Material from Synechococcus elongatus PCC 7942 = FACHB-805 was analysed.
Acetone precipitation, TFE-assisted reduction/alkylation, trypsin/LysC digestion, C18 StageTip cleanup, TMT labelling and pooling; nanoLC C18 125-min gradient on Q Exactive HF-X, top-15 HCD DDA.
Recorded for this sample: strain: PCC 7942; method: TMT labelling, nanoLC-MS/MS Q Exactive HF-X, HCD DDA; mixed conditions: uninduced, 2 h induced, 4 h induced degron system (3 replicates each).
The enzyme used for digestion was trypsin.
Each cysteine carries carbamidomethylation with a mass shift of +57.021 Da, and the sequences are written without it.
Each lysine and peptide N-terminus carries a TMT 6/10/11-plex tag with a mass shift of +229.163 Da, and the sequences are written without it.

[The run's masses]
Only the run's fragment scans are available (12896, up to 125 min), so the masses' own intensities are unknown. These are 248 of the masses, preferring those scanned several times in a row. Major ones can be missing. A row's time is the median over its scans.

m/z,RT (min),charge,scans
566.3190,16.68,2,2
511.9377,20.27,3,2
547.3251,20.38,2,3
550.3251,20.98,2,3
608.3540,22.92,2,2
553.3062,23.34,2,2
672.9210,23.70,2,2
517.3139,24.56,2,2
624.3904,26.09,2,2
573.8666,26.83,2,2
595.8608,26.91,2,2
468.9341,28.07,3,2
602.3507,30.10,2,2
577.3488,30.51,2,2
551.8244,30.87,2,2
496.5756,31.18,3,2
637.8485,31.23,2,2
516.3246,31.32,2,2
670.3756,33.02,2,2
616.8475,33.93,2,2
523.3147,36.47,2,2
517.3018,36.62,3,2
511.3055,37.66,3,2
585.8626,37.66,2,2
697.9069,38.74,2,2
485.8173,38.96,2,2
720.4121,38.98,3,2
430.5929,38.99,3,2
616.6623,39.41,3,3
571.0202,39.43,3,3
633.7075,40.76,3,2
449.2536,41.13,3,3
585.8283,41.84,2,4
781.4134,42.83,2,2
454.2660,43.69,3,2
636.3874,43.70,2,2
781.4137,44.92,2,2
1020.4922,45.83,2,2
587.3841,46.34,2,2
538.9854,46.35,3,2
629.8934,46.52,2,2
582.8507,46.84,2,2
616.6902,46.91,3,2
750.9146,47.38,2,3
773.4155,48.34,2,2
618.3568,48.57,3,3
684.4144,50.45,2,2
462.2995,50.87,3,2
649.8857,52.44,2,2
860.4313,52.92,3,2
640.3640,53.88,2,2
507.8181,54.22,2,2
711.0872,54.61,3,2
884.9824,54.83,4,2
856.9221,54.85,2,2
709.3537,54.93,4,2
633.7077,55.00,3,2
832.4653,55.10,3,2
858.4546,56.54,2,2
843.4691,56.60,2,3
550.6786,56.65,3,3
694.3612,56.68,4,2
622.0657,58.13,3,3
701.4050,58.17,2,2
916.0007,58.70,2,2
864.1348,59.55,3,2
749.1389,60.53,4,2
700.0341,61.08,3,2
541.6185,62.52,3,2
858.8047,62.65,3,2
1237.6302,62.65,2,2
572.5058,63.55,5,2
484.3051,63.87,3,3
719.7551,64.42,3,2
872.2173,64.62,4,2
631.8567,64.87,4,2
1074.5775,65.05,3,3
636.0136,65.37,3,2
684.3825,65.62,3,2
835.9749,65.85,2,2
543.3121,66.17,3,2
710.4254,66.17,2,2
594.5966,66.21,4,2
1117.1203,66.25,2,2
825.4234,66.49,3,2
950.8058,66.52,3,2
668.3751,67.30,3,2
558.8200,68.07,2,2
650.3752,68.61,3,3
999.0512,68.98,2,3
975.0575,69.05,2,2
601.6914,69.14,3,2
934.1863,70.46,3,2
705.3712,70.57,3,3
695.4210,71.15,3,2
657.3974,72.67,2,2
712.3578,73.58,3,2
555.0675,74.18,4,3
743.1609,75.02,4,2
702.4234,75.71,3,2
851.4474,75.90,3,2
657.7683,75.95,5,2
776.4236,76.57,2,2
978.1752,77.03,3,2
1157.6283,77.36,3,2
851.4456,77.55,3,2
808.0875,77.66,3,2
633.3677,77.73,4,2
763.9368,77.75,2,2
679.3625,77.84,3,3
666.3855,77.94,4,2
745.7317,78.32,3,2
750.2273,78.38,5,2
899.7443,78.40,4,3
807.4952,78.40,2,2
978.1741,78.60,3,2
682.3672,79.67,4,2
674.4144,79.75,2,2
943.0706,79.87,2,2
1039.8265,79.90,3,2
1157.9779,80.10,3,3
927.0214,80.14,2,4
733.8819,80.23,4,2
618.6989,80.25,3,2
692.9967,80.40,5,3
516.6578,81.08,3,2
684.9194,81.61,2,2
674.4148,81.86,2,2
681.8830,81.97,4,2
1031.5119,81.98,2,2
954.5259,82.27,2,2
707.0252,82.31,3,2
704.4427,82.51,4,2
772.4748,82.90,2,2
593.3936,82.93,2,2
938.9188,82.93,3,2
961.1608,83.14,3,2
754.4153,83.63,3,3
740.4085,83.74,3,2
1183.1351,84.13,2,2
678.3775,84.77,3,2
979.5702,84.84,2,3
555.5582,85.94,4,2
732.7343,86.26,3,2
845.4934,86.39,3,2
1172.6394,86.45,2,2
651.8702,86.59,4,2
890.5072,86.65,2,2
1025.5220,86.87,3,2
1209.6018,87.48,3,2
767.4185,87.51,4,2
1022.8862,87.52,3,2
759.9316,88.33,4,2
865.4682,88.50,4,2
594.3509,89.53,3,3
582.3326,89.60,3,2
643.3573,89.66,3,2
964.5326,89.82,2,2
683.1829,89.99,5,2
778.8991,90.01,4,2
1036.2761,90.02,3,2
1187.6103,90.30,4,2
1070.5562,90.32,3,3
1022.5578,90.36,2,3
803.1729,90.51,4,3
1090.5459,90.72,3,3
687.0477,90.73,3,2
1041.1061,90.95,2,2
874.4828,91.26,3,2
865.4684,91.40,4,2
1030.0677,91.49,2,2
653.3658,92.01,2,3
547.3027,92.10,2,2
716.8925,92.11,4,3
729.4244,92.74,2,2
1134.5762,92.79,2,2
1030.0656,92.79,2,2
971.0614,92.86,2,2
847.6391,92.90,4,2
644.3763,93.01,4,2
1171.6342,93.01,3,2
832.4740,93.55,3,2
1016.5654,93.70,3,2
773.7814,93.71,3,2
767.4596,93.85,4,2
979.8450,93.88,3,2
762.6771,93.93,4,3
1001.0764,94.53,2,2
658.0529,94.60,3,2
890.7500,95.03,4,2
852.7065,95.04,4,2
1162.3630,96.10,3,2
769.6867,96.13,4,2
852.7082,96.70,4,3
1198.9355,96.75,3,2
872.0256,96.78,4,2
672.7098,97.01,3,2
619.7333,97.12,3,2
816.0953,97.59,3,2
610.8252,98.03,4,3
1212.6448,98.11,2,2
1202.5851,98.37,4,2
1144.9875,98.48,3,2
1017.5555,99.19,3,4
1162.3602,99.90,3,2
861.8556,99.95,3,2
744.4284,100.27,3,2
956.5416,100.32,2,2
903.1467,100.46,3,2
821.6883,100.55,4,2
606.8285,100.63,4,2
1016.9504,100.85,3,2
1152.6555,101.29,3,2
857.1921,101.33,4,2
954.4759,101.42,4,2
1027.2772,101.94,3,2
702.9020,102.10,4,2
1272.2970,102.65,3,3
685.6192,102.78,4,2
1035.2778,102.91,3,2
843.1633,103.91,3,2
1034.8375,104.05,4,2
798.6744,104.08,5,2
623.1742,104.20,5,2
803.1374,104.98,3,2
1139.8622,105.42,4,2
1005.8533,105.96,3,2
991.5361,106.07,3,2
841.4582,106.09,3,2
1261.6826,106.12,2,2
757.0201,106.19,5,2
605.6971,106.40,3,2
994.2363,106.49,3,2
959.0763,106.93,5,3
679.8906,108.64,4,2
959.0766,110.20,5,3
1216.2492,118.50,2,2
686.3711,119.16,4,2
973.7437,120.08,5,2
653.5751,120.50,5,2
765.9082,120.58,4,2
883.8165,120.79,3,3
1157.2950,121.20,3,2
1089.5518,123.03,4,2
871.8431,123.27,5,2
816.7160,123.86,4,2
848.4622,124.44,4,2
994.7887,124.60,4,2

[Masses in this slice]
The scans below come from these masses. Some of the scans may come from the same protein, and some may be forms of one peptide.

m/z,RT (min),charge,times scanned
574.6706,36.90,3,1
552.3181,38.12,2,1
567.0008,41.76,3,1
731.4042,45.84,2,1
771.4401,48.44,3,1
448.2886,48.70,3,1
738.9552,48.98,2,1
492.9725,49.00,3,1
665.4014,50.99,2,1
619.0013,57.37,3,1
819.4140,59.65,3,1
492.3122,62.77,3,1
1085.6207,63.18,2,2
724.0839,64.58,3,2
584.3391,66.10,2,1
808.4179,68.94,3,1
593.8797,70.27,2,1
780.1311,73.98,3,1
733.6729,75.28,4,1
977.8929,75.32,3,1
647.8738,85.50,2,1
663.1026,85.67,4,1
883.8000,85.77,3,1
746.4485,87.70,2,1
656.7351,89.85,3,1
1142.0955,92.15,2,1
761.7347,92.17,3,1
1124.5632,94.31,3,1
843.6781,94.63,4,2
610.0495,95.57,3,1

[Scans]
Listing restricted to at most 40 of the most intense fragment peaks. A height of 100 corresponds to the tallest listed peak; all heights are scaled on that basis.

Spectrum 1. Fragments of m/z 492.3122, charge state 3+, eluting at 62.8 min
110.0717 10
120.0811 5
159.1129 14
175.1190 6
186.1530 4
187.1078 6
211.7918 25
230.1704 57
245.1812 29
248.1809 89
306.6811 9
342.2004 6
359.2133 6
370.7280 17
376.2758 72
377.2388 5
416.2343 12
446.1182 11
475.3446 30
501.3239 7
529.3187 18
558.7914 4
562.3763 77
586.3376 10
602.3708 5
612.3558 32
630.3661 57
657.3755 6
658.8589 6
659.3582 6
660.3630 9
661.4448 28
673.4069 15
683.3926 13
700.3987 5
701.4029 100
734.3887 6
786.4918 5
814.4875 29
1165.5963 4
Assigned peaks:
376.2758  y1 +K
475.3446  y2 +V
562.3763  y3 +S
661.4448  y4 +V
359.2133  b1 +E
416.2343  b2 +G
529.3187  b3 +L
630.3661  b4 +T
701.4029  b5 +A
814.4875  b6 +I
612.3558  b4-H2O
683.3926  b5-H2O
501.3239  a3
602.3708  a4
673.4069  a5
786.4918  a6
159.1129  internal VS-CO
187.1078  internal VS
230.1704  cleaved tag
ID: EGLTAIVSVK [very high, 99%]
From: DNA gyrase subunit B (SEB0035, Q8GIT7)

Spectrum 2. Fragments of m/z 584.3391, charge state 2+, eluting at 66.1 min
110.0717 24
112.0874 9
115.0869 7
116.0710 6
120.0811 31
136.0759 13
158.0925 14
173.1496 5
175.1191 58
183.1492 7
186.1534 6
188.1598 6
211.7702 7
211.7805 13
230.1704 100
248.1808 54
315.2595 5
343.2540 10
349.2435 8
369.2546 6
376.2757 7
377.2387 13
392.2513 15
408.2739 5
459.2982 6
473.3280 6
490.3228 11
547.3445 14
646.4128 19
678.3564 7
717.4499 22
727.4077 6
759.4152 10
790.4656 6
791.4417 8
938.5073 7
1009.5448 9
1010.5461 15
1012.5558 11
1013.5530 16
Assigned peaks:
175.1191  y1 +R
678.3564  y6
791.4417  y7 +L
377.2387  b1 +F
490.3228  b2 +L
547.3445  b3 +G
646.4128  b4 +V
717.4499  b5 +A
158.0925  y1-NH3
349.2435  a1
112.0874  immonium R-NH3
120.0811  immonium F
230.1704  cleaved tag
ID: FLGVAFER [very high, 99%]
From: Transcription-repair-coupling factor (mfd, Q31NL3)

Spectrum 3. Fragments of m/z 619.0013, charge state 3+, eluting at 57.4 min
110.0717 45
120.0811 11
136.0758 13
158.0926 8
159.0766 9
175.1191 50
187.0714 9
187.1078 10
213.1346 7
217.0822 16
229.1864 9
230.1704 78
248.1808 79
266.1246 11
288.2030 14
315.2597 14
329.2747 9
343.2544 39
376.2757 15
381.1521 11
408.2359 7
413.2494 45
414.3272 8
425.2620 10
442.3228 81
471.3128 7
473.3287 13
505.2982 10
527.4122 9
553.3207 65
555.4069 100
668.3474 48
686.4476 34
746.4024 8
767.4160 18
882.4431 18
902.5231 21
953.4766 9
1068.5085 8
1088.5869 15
Assigned peaks:
175.1191  y1 +R
288.2030  y2 +I
425.2620  y3 +H
213.1346  y3++
553.3207  y5 +GA
668.3474  y6 +D
767.4160  y7 +V
882.4431  y8 +D
953.4766  y9 +A
1068.5085  y10 +D
343.2544  b1 +I
442.3228  b2 +V
555.4069  b3 +I
686.4476  b4 +M
902.5231  b6 +TD
1088.5869  b8 +AD
158.0926  y1-NH3
408.2359  y3-NH3
315.2597  a1
414.3272  a2
527.4122  a3
159.0766  internal DA-CO
187.0714  internal DA
217.0822  internal TD
266.1246  internal GAH
381.1521  internal DGAH
110.0717  immonium H
230.1704  cleaved tag
ID: IVIMTDADVDGAHIR [very high, 99%]
From: DNA gyrase subunit B (SEB0035, Q8GIT7)

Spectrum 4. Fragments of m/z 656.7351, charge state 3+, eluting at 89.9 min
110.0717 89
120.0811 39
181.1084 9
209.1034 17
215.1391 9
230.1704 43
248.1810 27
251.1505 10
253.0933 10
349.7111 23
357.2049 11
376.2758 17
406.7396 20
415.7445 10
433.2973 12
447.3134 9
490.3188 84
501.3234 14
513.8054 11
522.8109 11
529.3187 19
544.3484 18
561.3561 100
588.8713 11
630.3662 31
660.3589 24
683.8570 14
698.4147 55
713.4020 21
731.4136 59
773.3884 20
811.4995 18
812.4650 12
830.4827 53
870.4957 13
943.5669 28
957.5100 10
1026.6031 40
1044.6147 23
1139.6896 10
Assigned peaks:
376.2758  y1 +K
433.2973  y2 +G
490.3188  y3 +G
561.3561  y4 +A
698.4147  y5 +H
349.7111  y5++
811.4995  y6 +L
501.3234  b3 +SAL
630.3662  b4 +E
731.4136  b5 +T
830.4827  b6 +V
943.5669  b7 +L
1044.6147  b8 +T
713.4020  b5-H2O
812.4650  b6-H2O
1026.6031  b8-H2O
1139.6896  b9-H2O
181.1084  internal HA-CO
209.1034  internal HA
215.1391  internal LT
251.1505  internal LH
110.0717  immonium H
230.1704  cleaved tag
ID: SALETVLTILHAGGK [very high, 99%]
From: DNA gyrase subunit B (SEB0035, Q8GIT7)

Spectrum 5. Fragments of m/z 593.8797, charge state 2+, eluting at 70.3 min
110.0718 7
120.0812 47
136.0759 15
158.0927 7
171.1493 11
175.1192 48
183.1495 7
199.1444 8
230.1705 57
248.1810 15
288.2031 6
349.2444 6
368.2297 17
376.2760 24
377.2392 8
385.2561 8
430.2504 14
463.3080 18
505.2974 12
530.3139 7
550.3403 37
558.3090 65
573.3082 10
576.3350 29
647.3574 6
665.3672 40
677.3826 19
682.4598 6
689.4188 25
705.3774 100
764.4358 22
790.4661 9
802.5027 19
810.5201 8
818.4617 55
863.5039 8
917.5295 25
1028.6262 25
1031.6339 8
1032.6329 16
Assigned peaks:
175.1192  y1 +R
288.2031  y2 +L
385.2561  y3 +P
682.4598  y6 +AIL
810.5201  y7 +Q
377.2392  b1 +F
505.2974  b2 +Q
576.3350  b3 +A
689.4188  b4 +I
802.5027  b5 +L
158.0927  y1-NH3
368.2297  y3-NH3
349.2444  a1
120.0812  immonium F
230.1705  cleaved tag
ID: FQAILPLR [very high, 99%]
From: DNA gyrase subunit B (SEB0035, Q8GIT7)
Looks chimeric with: AEQFIVVVDSSK [z=3] - y1 376.2760, b2 430.2504, y2 463.3080, y3 550.3403, b3 558.3090, y4 665.3672, b4 705.3774, y5 764.4358, b5 818.4617, y6 863.5039, b6 917.5295

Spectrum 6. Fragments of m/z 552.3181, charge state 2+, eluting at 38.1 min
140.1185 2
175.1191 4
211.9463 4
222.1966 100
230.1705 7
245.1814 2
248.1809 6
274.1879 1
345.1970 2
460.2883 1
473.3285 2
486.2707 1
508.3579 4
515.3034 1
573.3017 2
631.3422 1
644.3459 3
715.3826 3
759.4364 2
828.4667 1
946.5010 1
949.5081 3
Assigned peaks:
175.1191  y1 +R
460.2883  y4 +ALT
759.4364  y7 +VAE
345.1970  b1 +D
515.3034  b3 +VA
644.3459  b4 +E
715.3826  b5 +A
828.4667  b6 +L
230.1705  cleaved tag
ID: DVAEALTR [high, 90%]
From: Large ribosomal subunit protein uL4 (rplD, Q31L08)

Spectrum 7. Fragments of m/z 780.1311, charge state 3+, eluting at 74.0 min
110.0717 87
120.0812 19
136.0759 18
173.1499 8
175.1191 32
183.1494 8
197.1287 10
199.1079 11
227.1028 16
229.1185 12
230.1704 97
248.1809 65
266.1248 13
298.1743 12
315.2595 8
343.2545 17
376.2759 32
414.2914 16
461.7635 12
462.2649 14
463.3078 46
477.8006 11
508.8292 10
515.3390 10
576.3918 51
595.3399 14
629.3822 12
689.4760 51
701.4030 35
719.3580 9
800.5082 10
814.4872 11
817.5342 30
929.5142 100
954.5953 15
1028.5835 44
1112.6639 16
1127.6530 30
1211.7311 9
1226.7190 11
Assigned peaks:
376.2759  y1 +K
463.3078  y2 +S
576.3918  y3 +L
689.4760  y4 +L
817.5342  y5 +Q
954.5953  y6 +H
477.8006  y6++
1112.6639  y8 +GT
1211.7311  y9 +V
343.2545  b1 +L
414.2914  b2 +A
515.3390  b3 +T
701.4030  b5 +GE
814.4872  b6 +L
929.5142  b7 +D
1028.5835  b8 +V
1127.6530  b9 +V
1226.7190  b10 +V
800.5082  y5-NH3
315.2595  a1
229.1185  internal LD
266.1248  internal HQ
110.0717  immonium H
230.1704  cleaved tag
ID: LATGELDVVVGTHQLLSK [very high, 99%]
From: Transcription-repair-coupling factor (mfd, Q31NL3)

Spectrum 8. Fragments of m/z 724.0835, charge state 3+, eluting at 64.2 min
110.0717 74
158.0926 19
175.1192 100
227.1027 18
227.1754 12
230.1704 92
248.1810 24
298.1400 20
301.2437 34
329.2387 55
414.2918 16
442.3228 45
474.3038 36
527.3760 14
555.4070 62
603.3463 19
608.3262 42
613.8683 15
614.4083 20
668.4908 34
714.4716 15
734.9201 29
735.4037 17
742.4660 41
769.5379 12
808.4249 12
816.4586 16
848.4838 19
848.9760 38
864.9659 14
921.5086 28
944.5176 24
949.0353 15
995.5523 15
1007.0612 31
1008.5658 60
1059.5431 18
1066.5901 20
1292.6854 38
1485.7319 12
Assigned peaks:
175.1192  y1 +R
474.3038  y4 +LSV
603.3463  y5 +E
816.4586  y7 +NV
944.5176  y8 +Q
1059.5431  y9 +D
608.3262  y10++ +R
808.4249  y14++
864.9659  y15++ +L
921.5086  y16++ +L
329.2387  b1 +V
442.3228  b2 +L
555.4070  b3 +L
668.4908  b4 +I
769.5379  b5 +T
613.8683  b9++
734.9201  b11++ +QN
848.9760  b13++ +VE
949.0353  b15++ +LS
158.0926  y1-NH3
1485.7319  y13-NH3
301.2437  a1
227.1754  internal LL
230.1704  cleaved tag
ID: VLLITADRDQNVELSVR [very high, 99%]
From: Large ribosomal subunit protein uL4 (rplD, Q31L08)

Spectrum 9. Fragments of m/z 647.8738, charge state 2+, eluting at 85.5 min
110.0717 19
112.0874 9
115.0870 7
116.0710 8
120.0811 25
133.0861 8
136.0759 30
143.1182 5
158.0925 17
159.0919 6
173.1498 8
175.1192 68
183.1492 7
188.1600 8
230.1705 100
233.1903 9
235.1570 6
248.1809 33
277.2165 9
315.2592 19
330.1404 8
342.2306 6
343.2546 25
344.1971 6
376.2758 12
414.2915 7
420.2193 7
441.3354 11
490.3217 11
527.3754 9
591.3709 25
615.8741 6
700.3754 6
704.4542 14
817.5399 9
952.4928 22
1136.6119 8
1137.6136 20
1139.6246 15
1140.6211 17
Assigned peaks:
175.1192  y1 +R
952.4928  y8
343.2546  b1 +I
490.3217  b2 +F
591.3709  b3 +T
704.4542  b4 +I
817.5399  b5 +L
158.0925  y1-NH3
330.1404  y3-NH3
315.2592  a1
112.0874  immonium R-NH3
120.0811  immonium F
230.1705  cleaved tag
ID: IFTILMGDR [very high, 99%]
From: DNA gyrase subunit B (SEB0035, Q8GIT7)

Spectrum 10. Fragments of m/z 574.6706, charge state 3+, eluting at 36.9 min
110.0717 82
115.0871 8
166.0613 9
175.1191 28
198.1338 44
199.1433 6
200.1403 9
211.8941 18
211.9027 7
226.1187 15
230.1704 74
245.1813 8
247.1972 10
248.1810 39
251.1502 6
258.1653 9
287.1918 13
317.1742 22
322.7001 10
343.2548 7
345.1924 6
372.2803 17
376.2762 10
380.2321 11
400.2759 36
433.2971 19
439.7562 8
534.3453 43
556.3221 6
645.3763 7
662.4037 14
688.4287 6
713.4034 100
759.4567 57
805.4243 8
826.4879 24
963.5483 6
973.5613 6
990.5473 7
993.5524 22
Assigned peaks:
376.2762  y1 +K
433.2971  y2 +G
534.3453  y3 +T
662.4037  y4 +Q
759.4567  y5 +P
380.2321  y5++
287.1918  b1 +G
400.2759  b2 +I
713.4034  b5 +PTD
826.4879  b6 +I
963.5483  b7 +H
645.3763  y4-NH3
322.7001  y4-H2O++
439.7562  y6-H2O++
372.2803  a2
226.1187  internal PQ
251.1502  internal IH
110.0717  immonium H
230.1704  cleaved tag
ID: GIPTDIHPQTGK [very high, 99%]
From: DNA gyrase subunit B (SEB0035, Q8GIT7)

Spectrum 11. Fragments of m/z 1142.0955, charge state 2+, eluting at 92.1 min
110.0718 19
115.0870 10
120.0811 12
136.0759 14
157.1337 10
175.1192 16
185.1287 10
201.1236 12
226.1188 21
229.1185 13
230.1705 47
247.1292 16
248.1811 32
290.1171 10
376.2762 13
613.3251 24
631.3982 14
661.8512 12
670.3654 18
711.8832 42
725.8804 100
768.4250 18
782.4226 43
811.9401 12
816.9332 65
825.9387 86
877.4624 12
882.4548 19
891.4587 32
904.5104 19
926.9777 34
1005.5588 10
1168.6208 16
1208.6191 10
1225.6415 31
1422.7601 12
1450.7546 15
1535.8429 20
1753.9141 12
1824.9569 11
Assigned peaks:
247.1292  y2 +DI
904.5104  b5
1005.5588  b6 +T
1168.6208  b7 +Y
1225.6415  b8 +G
661.8512  b9++ +P
1450.7546  b10 +Q
725.8804  b10++
782.4226  b11++ +L
825.9387  b12++ +S
891.4587  b13++ +M
926.9777  b14++ +A
229.1185  y2-H2O
1208.6191  b8-NH3
816.9332  b12-H2O++
882.4548  b13-H2O++
1422.7601  a10
157.1337  internal AL-CO
185.1287  internal AL
201.1236  internal LS
226.1188  internal PQ
290.1171  internal SMA
120.0811  immonium F
136.0759  immonium Y
230.1705  cleaved tag
ID: REFIETYGPQLSMAALDI [very high, 99%]
From: DNA gyrase subunit B (SEB0035, Q8GIT7)

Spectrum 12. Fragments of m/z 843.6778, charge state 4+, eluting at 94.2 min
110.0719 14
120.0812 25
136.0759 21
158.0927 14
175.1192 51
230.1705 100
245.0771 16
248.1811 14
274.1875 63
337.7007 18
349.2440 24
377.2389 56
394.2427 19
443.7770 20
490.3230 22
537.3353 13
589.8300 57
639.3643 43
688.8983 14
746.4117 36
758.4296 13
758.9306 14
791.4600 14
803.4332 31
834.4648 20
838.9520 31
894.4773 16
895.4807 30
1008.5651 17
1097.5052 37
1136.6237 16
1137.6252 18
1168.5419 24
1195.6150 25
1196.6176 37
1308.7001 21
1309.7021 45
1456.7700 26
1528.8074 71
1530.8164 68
Assigned peaks:
175.1192  y1 +R
274.1875  y2 +V
1097.5052  y9
1168.5419  y10 +A
537.3353  b3 +GLH
337.7007  b4++ +H
394.2427  b5++ +L
443.7770  b6++ +V
589.8300  b8++ +YE
639.3643  b9++ +V
688.8983  b10++ +V
746.4117  b11++ +D
803.4332  b12++ +N
838.9520  b13++ +A
158.0927  y1-NH3
245.0771  internal DE
110.0719  immonium H
136.0759  immonium Y
230.1705  cleaved tag
ID: GLHHLVYEVVDNAVDEALAGYCNTIDVR [very high, 99%]
From: DNA gyrase subunit B (SEB0035, Q8GIT7)

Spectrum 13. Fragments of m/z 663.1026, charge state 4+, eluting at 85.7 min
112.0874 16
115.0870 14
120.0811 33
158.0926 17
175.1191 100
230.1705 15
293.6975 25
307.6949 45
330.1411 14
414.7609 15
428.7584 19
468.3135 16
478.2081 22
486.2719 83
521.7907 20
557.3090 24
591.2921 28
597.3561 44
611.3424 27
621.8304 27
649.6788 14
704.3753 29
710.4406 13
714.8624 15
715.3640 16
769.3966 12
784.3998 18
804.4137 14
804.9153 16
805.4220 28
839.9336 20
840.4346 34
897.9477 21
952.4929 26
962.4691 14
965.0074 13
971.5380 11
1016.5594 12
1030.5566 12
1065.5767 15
Assigned peaks:
175.1191  y1 +R
478.2081  y4 +MGD
591.2921  y5 +L
704.3753  y6 +I
805.4220  y7 +T
952.4929  y8 +F
1065.5767  y9 +I
611.3424  y10++ +R
804.4137  y14++
839.9336  y15++ +A
307.6949  b3++ +RVE
428.7584  b5++ +IE
971.5380  b6 +D
486.2719  b6++
521.7907  b7++ +A
557.3090  b8++ +A
621.8304  b9++ +E
714.8624  b11++ +AD
158.0926  y1-NH3
330.1411  y3-NH3
468.3135  b2-NH3
597.3561  b3-NH3
710.4406  b4-NH3
784.3998  b12-NH3++
965.0074  b15-NH3++
112.0874  immonium R-NH3
120.0811  immonium F
230.1705  cleaved tag
715.3640  b11++ iso1
804.9153  y14++ iso1
840.4346  y15++ iso1
ID: RVEIEDAAEADRIFTILMGDR [very high, 99%]
From: DNA gyrase subunit B (SEB0035, Q8GIT7)

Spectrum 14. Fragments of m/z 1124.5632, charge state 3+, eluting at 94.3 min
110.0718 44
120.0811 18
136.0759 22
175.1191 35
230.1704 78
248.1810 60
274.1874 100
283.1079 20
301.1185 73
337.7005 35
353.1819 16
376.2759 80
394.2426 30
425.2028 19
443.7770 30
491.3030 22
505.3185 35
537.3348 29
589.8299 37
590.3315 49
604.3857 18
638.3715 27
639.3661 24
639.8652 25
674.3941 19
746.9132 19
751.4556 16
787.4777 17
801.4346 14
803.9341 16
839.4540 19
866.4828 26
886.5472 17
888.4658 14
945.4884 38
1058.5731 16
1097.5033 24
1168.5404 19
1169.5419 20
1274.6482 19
The same neutral mass as scan 12, in a different charge state and at about the same time. The peaks in common include that scan's b5++, b6++, b8++, b9++, y1, y2, y9 and y10.
Assigned peaks:
175.1191  y1 +R
274.1874  y2 +V
1097.5033  y9
1168.5404  y10 +A
537.3348  b3 +GLH
674.3941  b4 +H
337.7005  b4++
787.4777  b5 +L
394.2426  b5++
886.5472  b6 +V
443.7770  b6++
589.8299  b8++ +YE
639.3661  b9++ +V
110.0718  immonium H
136.0759  immonium Y
230.1704  cleaved tag
590.3315  b8++ iso1
639.8652  b9++ iso1
1169.5419  y10 iso1
ID: GLHHLVYEVVDNAVDEALAGYCNTIDVR [high, 90%]
From: DNA gyrase subunit B (SEB0035, Q8GIT7)

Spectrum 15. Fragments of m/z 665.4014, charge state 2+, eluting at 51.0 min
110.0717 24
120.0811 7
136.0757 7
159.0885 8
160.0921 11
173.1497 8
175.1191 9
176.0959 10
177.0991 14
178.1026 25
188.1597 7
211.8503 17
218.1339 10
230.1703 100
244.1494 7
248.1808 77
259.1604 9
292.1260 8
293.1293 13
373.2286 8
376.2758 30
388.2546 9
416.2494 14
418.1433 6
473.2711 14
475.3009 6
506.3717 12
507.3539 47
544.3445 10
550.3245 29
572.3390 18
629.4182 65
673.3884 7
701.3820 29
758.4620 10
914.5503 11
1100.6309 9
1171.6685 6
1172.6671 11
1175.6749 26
Assigned peaks:
376.2758  y1 +K
629.4182  y4 +PGV
758.4620  y5 +E
914.5503  y7 +GV
416.2494  b1 +W
473.2711  b2 +G
572.3390  b3 +V
701.3820  b4 +E
388.2546  a1
544.3445  a3
673.3884  a4
230.1703  cleaved tag
ID: WGVEPGVK [very high, 99%]
From: Large ribosomal subunit protein uL4 (rplD, Q31L08)

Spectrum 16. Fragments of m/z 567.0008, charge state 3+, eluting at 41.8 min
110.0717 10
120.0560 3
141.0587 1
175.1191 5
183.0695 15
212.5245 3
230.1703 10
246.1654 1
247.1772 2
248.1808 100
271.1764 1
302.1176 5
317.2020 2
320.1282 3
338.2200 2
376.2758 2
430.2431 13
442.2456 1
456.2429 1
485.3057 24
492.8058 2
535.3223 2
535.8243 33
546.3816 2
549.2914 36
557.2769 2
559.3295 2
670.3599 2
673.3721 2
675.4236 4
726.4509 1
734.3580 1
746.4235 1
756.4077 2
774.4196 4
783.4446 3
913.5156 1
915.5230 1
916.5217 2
Assigned peaks:
376.2758  y1 +K
546.3816  y3 +GL
675.4236  y4 +E
559.3295  b3 +TID
673.3721  b5 +GG
774.4196  b6 +T
456.2429  b7++ +H
756.4077  b6-H2O
746.4235  a6
110.0717  immonium H
230.1703  cleaved tag
ID: TIDGGTHIEGLK [high, 90%]
From: DNA gyrase subunit B (SEB0035, Q8GIT7)

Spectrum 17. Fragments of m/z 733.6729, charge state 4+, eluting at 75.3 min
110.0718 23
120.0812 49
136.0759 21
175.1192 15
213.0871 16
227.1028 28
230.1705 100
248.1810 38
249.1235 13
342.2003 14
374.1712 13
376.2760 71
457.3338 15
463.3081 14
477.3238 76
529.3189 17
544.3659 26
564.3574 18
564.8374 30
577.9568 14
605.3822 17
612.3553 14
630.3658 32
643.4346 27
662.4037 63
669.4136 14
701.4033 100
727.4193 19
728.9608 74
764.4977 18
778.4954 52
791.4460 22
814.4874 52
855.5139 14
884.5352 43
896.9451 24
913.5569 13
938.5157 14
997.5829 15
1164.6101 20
Compared with scan 1, this peptide measures about 1456.75 Da heavier. Shared peaks include that scan's b3, b4, b5, b6 and y1.
Assigned peaks:
376.2760  y1 +K
477.3238  y2 +T
605.3822  y3 +Q
662.4037  y4 +G
791.4460  y5 +E
938.5157  y6 +F
1164.6101  y8 +PE
529.3189  b3 +EGL
630.3658  b4 +T
701.4033  b5 +A
814.4874  b6 +I
913.5569  b7 +V
728.9608  b10++ +SVK
778.4954  b11++ +V
884.5352  b13++ +PD
997.5829  b15++ +PE
612.3553  b4-H2O
213.0871  internal PD
227.1028  internal PE
374.1712  internal PEF
457.3338  internal VK
544.3659  internal SVK
643.4346  internal VSVK
669.4136  internal KVPD
120.0812  immonium F
230.1705  cleaved tag
ID: EGLTAIVSVKVPDPEFEGQTK [very high, 99%]
From: DNA gyrase subunit B (SEB0035, Q8GIT7)

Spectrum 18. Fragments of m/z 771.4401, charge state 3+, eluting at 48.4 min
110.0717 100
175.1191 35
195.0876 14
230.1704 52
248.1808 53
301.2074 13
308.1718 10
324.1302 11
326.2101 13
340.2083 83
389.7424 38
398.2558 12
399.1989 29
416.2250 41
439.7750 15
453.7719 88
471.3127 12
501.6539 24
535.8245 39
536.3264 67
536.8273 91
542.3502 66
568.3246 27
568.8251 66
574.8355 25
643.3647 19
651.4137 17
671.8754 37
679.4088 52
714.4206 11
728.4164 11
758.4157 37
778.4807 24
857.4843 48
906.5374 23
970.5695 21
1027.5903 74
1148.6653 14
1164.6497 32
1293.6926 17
Assigned peaks:
175.1191  y1 +R
416.2250  y4 +PGS
758.4157  y8
857.4843  y9 +V
970.5695  y10 +I
1027.5903  y11 +G
1164.6497  y12 +H
1293.6926  y13 +E
301.2074  b1 +A
471.3127  b3 +LG
542.3502  b4 +A
679.4088  b5 +H
340.2083  b5++
778.4807  b6 +V
389.7424  b6++
906.5374  b7 +Q
453.7719  b7++
1148.6653  b9 +IE
574.8355  b9++
643.3647  b10++ +H
671.8754  b11++ +G
728.4164  b12++ +I
399.1989  y4-NH3
651.4137  a5
195.0876  internal HG
308.1718  internal AHV
324.1302  internal EHG
110.0717  immonium H
230.1704  cleaved tag
ID: ALGAHVQIEHGIVSAAIPGSR [very high, 99%]
From: UDP-N-acetylglucosamine 1-carboxyvinyltransferase (murA, Q31QC2)

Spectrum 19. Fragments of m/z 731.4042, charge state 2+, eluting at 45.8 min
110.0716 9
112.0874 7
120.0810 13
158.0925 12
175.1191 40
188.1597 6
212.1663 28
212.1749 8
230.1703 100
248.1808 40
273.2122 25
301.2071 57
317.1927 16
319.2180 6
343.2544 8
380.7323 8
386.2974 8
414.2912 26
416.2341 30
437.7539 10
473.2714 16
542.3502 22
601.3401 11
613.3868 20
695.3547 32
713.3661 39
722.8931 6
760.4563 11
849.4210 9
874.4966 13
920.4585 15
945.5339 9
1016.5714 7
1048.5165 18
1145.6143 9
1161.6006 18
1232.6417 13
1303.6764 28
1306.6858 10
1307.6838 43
Assigned peaks:
175.1191  y1 +R
317.1927  y3 +AA
849.4210  y8
920.4585  y9 +A
1048.5165  y10 +Q
1161.6006  y11 +I
301.2071  b1 +A
414.2912  b2 +I
542.3502  b3 +Q
613.3868  b4 +A
760.4563  b5 +F
874.4966  b6 +N
945.5339  b7 +A
1016.5714  b8 +A
1145.6143  b9 +E
158.0925  y1-NH3
273.2122  a1
386.2974  a2
722.8931  precursor-NH3++
112.0874  immonium R-NH3
120.0810  immonium F
230.1703  cleaved tag
ID: AIQAFNAAEAAR [very high, 99%]
From: DNA gyrase subunit B (SEB0035, Q8GIT7)

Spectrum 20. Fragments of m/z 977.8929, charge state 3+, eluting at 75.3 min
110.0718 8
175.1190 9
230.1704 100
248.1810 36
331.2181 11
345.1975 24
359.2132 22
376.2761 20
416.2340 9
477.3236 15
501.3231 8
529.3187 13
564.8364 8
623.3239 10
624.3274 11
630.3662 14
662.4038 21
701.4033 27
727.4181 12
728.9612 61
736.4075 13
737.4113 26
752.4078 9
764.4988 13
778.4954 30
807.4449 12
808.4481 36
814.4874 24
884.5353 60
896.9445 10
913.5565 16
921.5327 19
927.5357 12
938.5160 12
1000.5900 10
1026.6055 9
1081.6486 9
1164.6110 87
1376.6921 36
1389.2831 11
Same neutral mass as scan 17, in a different charge state and at about the same time. Recurring here: scan 17's b10++, b11++, b13++, y1, y2, y4, y6 and y8.
Assigned peaks:
376.2761  y1 +K
477.3236  y2 +T
662.4038  y4 +GQ
938.5160  y6 +FE
1164.6110  y8 +PE
1376.6921  y10 +PD
359.2132  b1 +E
416.2340  b2 +G
529.3187  b3 +L
630.3662  b4 +T
701.4033  b5 +A
814.4874  b6 +I
913.5565  b7 +V
1000.5900  b8 +S
728.9612  b10++ +VK
778.4954  b11++ +V
884.5353  b13++ +PD
1081.6486  b9-H2O
331.2181  a1
501.3231  a3
230.1704  cleaved tag
ID: EGLTAIVSVKVPDPEFEGQTK [very high, 99%]
From: DNA gyrase subunit B (SEB0035, Q8GIT7)

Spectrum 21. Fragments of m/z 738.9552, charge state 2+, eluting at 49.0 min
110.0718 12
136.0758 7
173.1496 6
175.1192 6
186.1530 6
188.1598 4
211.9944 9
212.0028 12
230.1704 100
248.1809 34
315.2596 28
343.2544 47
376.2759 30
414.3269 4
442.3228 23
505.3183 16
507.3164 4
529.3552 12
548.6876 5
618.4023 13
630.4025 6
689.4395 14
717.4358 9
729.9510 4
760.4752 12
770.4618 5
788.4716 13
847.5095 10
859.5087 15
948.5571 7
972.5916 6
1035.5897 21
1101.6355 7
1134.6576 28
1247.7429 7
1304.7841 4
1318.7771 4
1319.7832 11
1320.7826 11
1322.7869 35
Assigned peaks:
376.2759  y1 +K
505.3183  y2 +E
618.4023  y3 +L
689.4395  y4 +A
760.4752  y5 +A
847.5095  y6 +S
948.5571  y7 +T
1035.5897  y8 +S
1134.6576  y9 +V
343.2544  b1 +I
442.3228  b2 +V
529.3552  b3 +S
630.4025  b4 +T
717.4358  b5 +S
788.4716  b6 +A
859.5087  b7 +A
972.5916  b8 +L
1101.6355  b9 +E
770.4618  b6-H2O
315.2596  a1
414.3269  a2
729.9510  precursor-H2O++
230.1704  cleaved tag
ID: IVSTSAALEK [very high, 99%]
From: Large ribosomal subunit protein uL4 (rplD, Q31L08)

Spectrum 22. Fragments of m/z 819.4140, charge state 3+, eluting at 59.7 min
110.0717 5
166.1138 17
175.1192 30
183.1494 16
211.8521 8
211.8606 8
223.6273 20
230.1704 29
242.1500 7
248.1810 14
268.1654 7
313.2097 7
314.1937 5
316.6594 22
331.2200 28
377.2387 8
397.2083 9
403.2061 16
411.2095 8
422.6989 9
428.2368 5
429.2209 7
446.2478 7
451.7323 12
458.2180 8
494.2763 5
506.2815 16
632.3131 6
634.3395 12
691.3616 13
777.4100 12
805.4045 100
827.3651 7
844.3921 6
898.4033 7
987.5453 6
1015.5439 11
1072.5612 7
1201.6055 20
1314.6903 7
Assigned peaks:
175.1192  y1 +R
331.2200  y2 +R
166.1138  y2++
446.2478  y3 +D
223.6273  y3++
632.3131  y5 +AD
316.6594  y5++
844.3921  y7 +PD
422.6989  y7++
458.2180  y8++ +A
377.2387  b1 +F
506.2815  b2 +E
634.3395  b3 +Q
691.3616  b4 +G
805.4045  b5 +N
1015.5439  b7 +PI
1072.5612  b8 +G
1201.6055  b9 +E
1314.6903  b10 +L
313.2097  y2-H2O
314.1937  y2-NH3
428.2368  y3-H2O
429.2209  y3-NH3
827.3651  y7-NH3
898.4033  y8-NH3
777.4100  a5
987.5453  a7
242.1500  internal LQ
268.1654  internal PIG
397.2083  internal PIGE
230.1704  cleaved tag
ID: FEQGNPIGELQVAPDADDRR [very high, 99%]
From: DNA gyrase subunit B (SEB0035, Q8GIT7)

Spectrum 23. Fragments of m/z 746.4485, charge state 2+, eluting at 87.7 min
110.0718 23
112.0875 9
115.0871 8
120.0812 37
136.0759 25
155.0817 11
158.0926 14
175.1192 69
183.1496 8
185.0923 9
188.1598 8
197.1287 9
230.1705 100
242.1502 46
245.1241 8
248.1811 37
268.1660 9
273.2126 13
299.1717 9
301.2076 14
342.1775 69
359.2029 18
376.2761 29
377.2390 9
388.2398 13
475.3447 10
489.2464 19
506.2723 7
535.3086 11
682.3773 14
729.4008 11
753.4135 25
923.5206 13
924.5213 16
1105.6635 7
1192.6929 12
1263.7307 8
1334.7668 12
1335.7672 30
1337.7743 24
Assigned peaks:
175.1192  y1 +R
301.2076  b1 +A
388.2398  b2 +S
535.3086  b3 +F
682.3773  b4 +F
753.4135  b5 +A
923.5206  b7 +IG
158.0926  y1-NH3
273.2126  a1
242.1502  internal AIG
268.1660  internal IGP
112.0875  immonium R-NH3
120.0812  immonium F
230.1705  cleaved tag
ID: ASFFAIGPLLAR [very high, 99%]
From: UDP-N-acetylglucosamine 1-carboxyvinyltransferase (murA, Q31QC2)

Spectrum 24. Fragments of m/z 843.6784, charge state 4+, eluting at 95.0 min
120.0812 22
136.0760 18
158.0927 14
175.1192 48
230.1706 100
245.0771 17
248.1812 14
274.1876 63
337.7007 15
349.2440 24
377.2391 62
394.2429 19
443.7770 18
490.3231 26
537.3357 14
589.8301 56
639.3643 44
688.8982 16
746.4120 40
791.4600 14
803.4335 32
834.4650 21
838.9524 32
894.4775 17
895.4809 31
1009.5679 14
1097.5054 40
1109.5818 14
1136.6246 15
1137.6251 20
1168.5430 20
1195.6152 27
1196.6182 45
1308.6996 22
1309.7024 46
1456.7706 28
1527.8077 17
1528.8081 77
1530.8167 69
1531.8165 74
The same precursor as scan 12. Recurring here: that scan's b10++, b11++, b12++, b13++, y1, y2, y9 and y10.
Assigned peaks:
175.1192  y1 +R
274.1876  y2 +V
1097.5054  y9
1168.5430  y10 +A
537.3357  b3 +GLH
337.7007  b4++ +H
394.2429  b5++ +L
443.7770  b6++ +V
589.8301  b8++ +YE
639.3643  b9++ +V
688.8982  b10++ +V
746.4120  b11++ +D
803.4335  b12++ +N
838.9524  b13++ +A
158.0927  y1-NH3
136.0760  immonium Y
230.1706  cleaved tag
ID: GLHHLVYEVVDNAVDEALAGYCNTIDVR [very high, 99%]
From: DNA gyrase subunit B (SEB0035, Q8GIT7)

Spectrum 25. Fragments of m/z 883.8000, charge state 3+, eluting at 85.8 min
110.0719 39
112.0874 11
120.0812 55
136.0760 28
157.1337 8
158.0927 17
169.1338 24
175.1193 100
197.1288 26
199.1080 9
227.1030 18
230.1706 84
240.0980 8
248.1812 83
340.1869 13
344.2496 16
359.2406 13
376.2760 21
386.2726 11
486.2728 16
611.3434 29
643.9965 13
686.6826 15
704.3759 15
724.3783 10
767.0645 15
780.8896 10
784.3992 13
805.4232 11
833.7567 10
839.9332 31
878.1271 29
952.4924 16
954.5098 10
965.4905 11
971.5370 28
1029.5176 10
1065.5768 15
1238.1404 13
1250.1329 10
Same neutral mass as scan 13, in a different charge state and at about the same time. The peaks in common include scan 13's b6++, y1, y6, y7, y8, y9, y10++ and y15++.
Assigned peaks:
175.1193  y1 +R
704.3759  y6
805.4232  y7 +T
952.4924  y8 +F
1065.5768  y9 +I
611.3434  y10++ +R
839.9332  y15++
386.2726  b1 +R
971.5370  b6
486.2728  b6++
1238.1404  b20++
158.0927  y1-NH3
954.5098  b6-NH3
784.3992  b12-NH3++
878.1271  precursor-NH3+++
112.0874  immonium R-NH3
120.0812  immonium F
230.1706  cleaved tag
ID: RVEIEDAAEADRIFTILMGDR [high, 90%]
From: DNA gyrase subunit B (SEB0035, Q8GIT7)

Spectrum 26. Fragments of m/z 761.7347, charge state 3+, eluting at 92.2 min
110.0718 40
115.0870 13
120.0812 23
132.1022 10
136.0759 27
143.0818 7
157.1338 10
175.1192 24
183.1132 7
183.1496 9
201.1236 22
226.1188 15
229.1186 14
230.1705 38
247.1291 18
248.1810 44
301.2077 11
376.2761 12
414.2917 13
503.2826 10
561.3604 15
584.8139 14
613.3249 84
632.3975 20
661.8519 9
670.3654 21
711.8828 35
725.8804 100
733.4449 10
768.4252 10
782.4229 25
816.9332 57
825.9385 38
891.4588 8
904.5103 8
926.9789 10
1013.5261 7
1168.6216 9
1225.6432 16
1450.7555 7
The same neutral mass as scan 11, at another charge and at about the same time. Shared peaks include that scan's b9++, b10, b10++, b11++, b12++, b13++, b14++ and y2.
Assigned peaks:
132.1022  y1 +I
247.1291  y2 +D
904.5103  b5
503.2826  b6++ +T
1168.6216  b7 +Y
584.8139  b7++
1225.6432  b8 +G
613.3249  b8++
661.8519  b9++ +P
1450.7555  b10 +Q
725.8804  b10++
782.4229  b11++ +L
825.9385  b12++ +S
891.4588  b13++ +M
926.9789  b14++ +A
229.1186  y2-H2O
816.9332  b12-H2O++
115.0870  internal AA-CO
143.0818  internal AA
183.1132  internal LS-H2O
201.1236  internal LS
226.1188  internal PQ
120.0812  immonium F
136.0759  immonium Y
230.1705  cleaved tag
ID: REFIETYGPQLSMAALDI [very high, 99%]
From: DNA gyrase subunit B (SEB0035, Q8GIT7)

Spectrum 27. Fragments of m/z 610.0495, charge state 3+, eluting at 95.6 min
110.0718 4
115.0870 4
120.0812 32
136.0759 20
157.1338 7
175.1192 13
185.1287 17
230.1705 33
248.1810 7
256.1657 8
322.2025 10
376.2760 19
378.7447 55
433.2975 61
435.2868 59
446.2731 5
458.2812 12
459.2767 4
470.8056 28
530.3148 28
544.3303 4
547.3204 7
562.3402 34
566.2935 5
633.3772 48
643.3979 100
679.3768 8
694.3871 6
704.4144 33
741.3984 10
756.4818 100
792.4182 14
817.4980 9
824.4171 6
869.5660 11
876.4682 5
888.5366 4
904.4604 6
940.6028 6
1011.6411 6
Assigned peaks:
376.2760  y1 +K
433.2975  y2 +G
562.3402  y3 +E
633.3772  y4 +A
704.4144  y5 +A
817.4980  y6 +L
888.5366  y7 +A
459.2767  b3 +ASA
530.3148  b4 +A
643.3979  b5 +L
756.4818  b6 +I
869.5660  b7 +L
940.6028  b8 +A
1011.6411  b9 +A
544.3303  y3-H2O
157.1338  internal AL-CO
185.1287  internal AL
256.1657  internal AAL
230.1705  cleaved tag
ID: ASAALILAALAAEGK [very high, 99%]
From: UDP-N-acetylglucosamine 1-carboxyvinyltransferase (murA, Q31QC2)

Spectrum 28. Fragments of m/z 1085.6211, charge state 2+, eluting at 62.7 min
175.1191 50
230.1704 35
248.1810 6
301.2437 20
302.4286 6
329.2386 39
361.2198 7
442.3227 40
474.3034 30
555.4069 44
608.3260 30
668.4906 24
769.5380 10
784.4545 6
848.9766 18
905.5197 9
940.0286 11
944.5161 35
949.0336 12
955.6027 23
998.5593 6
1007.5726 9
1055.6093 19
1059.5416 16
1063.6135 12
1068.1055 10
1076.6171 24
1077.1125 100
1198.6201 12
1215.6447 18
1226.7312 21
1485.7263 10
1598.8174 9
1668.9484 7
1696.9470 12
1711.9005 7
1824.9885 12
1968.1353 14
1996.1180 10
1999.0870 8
Same neutral mass as scan 8, in a different charge state. The peaks in common include that scan's b5, b13++, b15++, y1, y4, y8, y9 and y10++.
Assigned peaks:
175.1191  y1 +R
361.2198  y3 +SV
474.3034  y4 +L
944.5161  y8
1059.5416  y9 +D
1215.6447  y10 +R
608.3260  y10++
329.2386  b1 +V
442.3227  b2 +L
555.4069  b3 +L
668.4906  b4 +I
769.5380  b5 +T
955.6027  b7 +AD
1226.7312  b9 +RD
784.4545  b12++ +QNV
1696.9470  b13 +E
848.9766  b13++
905.5197  b14++ +L
949.0336  b15++ +S
1996.1180  b16 +V
998.5593  b16++
1198.6201  y10-NH3
1485.7263  y13-NH3
1598.8174  y14-NH3
1711.9005  y15-NH3
1824.9885  y16-NH3
940.0286  b15-H2O++
301.2437  a1
1668.9484  a13
1968.1353  a16
1076.6171  precursor-H2O++
1077.1125  precursor-NH3++
230.1704  cleaved tag
ID: VLLITADRDQNVELSVR [very high, 99%]
From: Large ribosomal subunit protein uL4 (rplD, Q31L08)

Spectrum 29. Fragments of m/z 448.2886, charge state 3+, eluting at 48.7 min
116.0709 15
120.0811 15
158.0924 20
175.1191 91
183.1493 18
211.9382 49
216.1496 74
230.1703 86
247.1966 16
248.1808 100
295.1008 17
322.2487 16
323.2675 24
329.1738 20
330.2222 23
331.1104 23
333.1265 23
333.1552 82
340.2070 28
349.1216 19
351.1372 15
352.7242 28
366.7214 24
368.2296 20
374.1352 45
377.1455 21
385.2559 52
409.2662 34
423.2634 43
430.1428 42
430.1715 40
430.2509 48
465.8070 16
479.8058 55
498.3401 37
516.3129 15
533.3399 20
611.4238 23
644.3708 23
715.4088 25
Relative to scan 5, the neutral mass is about 156.10 Da heavier. The peaks in common include scan 5's y1 and y3. Shifted by that mass: that scan's b1 to 533.3399 (b2 here).
Assigned peaks:
175.1191  y1 +R
385.2559  y3 +PL
498.3401  y4 +L
611.4238  y5 +I
533.3399  b2 +RF
366.7214  b4++ +QA
423.2634  b5++ +I
479.8058  b6++ +L
158.0924  y1-NH3
368.2296  y3-NH3
516.3129  b2-NH3
644.3708  b3-NH3
715.4088  b4-NH3
120.0811  immonium F
230.1703  cleaved tag
ID: RFQAILPLR [very high, 98%]
From: DNA gyrase subunit B (SEB0035, Q8GIT7)

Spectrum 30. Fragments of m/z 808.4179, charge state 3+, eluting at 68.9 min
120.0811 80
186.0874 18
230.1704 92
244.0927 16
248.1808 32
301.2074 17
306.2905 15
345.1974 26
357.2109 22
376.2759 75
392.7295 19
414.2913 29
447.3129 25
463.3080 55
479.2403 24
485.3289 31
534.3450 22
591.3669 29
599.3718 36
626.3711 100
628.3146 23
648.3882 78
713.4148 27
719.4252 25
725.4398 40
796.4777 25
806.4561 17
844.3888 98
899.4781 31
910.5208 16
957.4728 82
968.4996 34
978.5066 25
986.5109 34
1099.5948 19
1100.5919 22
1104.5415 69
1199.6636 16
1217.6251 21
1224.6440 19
Assigned peaks:
376.2759  y1 +K
447.3129  y2 +A
534.3450  y3 +S
591.3669  y4 +G
648.3882  y5 +G
719.4252  y6 +A
806.4561  y7 +S
978.5066  y9 +GD
345.1974  b1 +D
628.3146  b4 +PGE
844.3888  b6 +SE
957.4728  b7 +I
1104.5415  b8 +F
1217.6251  b9 +I
186.0874  internal AGG
120.0811  immonium F
230.1704  cleaved tag
ID: DPGESEIFIVEGDSAGGSAK [very high, 99%]
From: DNA gyrase subunit B (SEB0035, Q8GIT7)

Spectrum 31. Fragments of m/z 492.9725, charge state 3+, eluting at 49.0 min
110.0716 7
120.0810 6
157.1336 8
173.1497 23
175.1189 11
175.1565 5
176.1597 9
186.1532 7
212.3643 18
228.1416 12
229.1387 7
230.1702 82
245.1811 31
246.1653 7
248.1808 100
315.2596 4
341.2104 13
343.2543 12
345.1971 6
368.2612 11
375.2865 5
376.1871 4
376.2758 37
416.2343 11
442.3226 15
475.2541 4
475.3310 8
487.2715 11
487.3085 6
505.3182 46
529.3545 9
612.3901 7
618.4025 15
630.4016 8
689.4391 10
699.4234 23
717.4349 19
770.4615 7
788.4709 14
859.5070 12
The same neutral mass as scan 21, at another charge and at about the same time. Shared peaks include scan 21's b4, b5, b6, b7, y1, y2, y3 and y4.
Assigned peaks:
376.2758  y1 +K
505.3182  y2 +E
618.4025  y3 +L
689.4391  y4 +A
343.2543  b1 +I
442.3226  b2 +V
529.3545  b3 +S
630.4016  b4 +T
717.4349  b5 +S
788.4709  b6 +A
859.5070  b7 +A
487.3085  y2-H2O
612.3901  b4-H2O
699.4234  b5-H2O
770.4615  b6-H2O
315.2596  a1
230.1702  cleaved tag
ID: IVSTSAALEK [very high, 99%]
From: Large ribosomal subunit protein uL4 (rplD, Q31L08)

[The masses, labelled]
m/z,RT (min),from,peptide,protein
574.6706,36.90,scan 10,GIPTDIHPQTGK,DNA gyrase subunit B (Q8GIT7)
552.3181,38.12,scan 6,DVAEALTR,rplD
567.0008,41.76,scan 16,TIDGGTHIEGLK,DNA gyrase subunit B (Q8GIT7)
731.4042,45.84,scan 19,AIQAFNAAEAAR,DNA gyrase subunit B (Q8GIT7)
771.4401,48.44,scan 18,ALGAHVQIEHGIVSAAIPGSR,murA
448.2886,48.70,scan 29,RFQAILPLR,DNA gyrase subunit B (Q8GIT7)
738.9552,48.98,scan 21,IVSTSAALEK,rplD
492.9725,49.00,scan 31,IVSTSAALEK,rplD
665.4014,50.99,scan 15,WGVEPGVK,rplD
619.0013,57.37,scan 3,IVIMTDADVDGAHIR,DNA gyrase subunit B (Q8GIT7)
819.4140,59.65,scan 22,FEQGNPIGELQVAPDADDRR,DNA gyrase subunit B (Q8GIT7)
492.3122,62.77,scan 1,EGLTAIVSVK,DNA gyrase subunit B (Q8GIT7)
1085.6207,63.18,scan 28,VLLITADRDQNVELSVR,rplD
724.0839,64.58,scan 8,VLLITADRDQNVELSVR,rplD
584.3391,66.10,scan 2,FLGVAFER,mfd
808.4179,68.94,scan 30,DPGESEIFIVEGDSAGGSAK,DNA gyrase subunit B (Q8GIT7)
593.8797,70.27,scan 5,FQAILPLR,DNA gyrase subunit B (Q8GIT7)
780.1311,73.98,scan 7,LATGELDVVVGTHQLLSK,mfd
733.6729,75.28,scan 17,EGLTAIVSVKVPDPEFEGQTK,DNA gyrase subunit B (Q8GIT7)
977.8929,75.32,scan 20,EGLTAIVSVKVPDPEFEGQTK,DNA gyrase subunit B (Q8GIT7)
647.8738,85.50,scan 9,IFTILMGDR,DNA gyrase subunit B (Q8GIT7)
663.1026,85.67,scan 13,RVEIEDAAEADRIFTILMGDR,DNA gyrase subunit B (Q8GIT7)
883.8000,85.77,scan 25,RVEIEDAAEADRIFTILMGDR,DNA gyrase subunit B (Q8GIT7)
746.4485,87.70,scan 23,ASFFAIGPLLAR,murA
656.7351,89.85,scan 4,SALETVLTILHAGGK,DNA gyrase subunit B (Q8GIT7)
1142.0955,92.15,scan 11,REFIETYGPQLSMAALDI,DNA gyrase subunit B (Q8GIT7)
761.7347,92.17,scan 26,REFIETYGPQLSMAALDI,DNA gyrase subunit B (Q8GIT7)
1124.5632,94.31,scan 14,GLHHLVYEVVDNAVDEALAGYCNTIDVR,DNA gyrase subunit B (Q8GIT7)
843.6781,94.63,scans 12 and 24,GLHHLVYEVVDNAVDEALAGYCNTIDVR,DNA gyrase subunit B (Q8GIT7)
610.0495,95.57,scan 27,ASAALILAALAAEGK,murA

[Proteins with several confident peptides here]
- Scans 1, 3, 4, 5, 9, 10, 11, 12, 13, 14, 16, 17, 19, 20, 22, 24, 25, 26, 29 and 30: 15 peptides of DNA gyrase subunit B (SEB0035, Q8GIT7). These scans cover residues 34-61, 76-102, 144-163, 283-294, 325-345, 383-394, 422-441, 447-455, 501-515, 603-623 and 628-645 of its 645 residues.
- Scans 2 and 7: 2 peptides of Transcription-repair-coupling factor (mfd, Q31NL3). These scans cover residues 266-273 and 703-720 of its 1153 residues.
- Scans 6, 8, 15, 21, 28 and 31: 4 peptides of Large ribosomal subunit protein uL4 (rplD, Q31L08). These scans cover residues 138-170 and 194-203 of its 210 residues.
- Scans 18, 23 and 27: 3 peptides of UDP-N-acetylglucosamine 1-carboxyvinyltransferase (murA, Q31QC2). These scans cover residues 65-76, 104-124 and 348-362 of its 395 residues.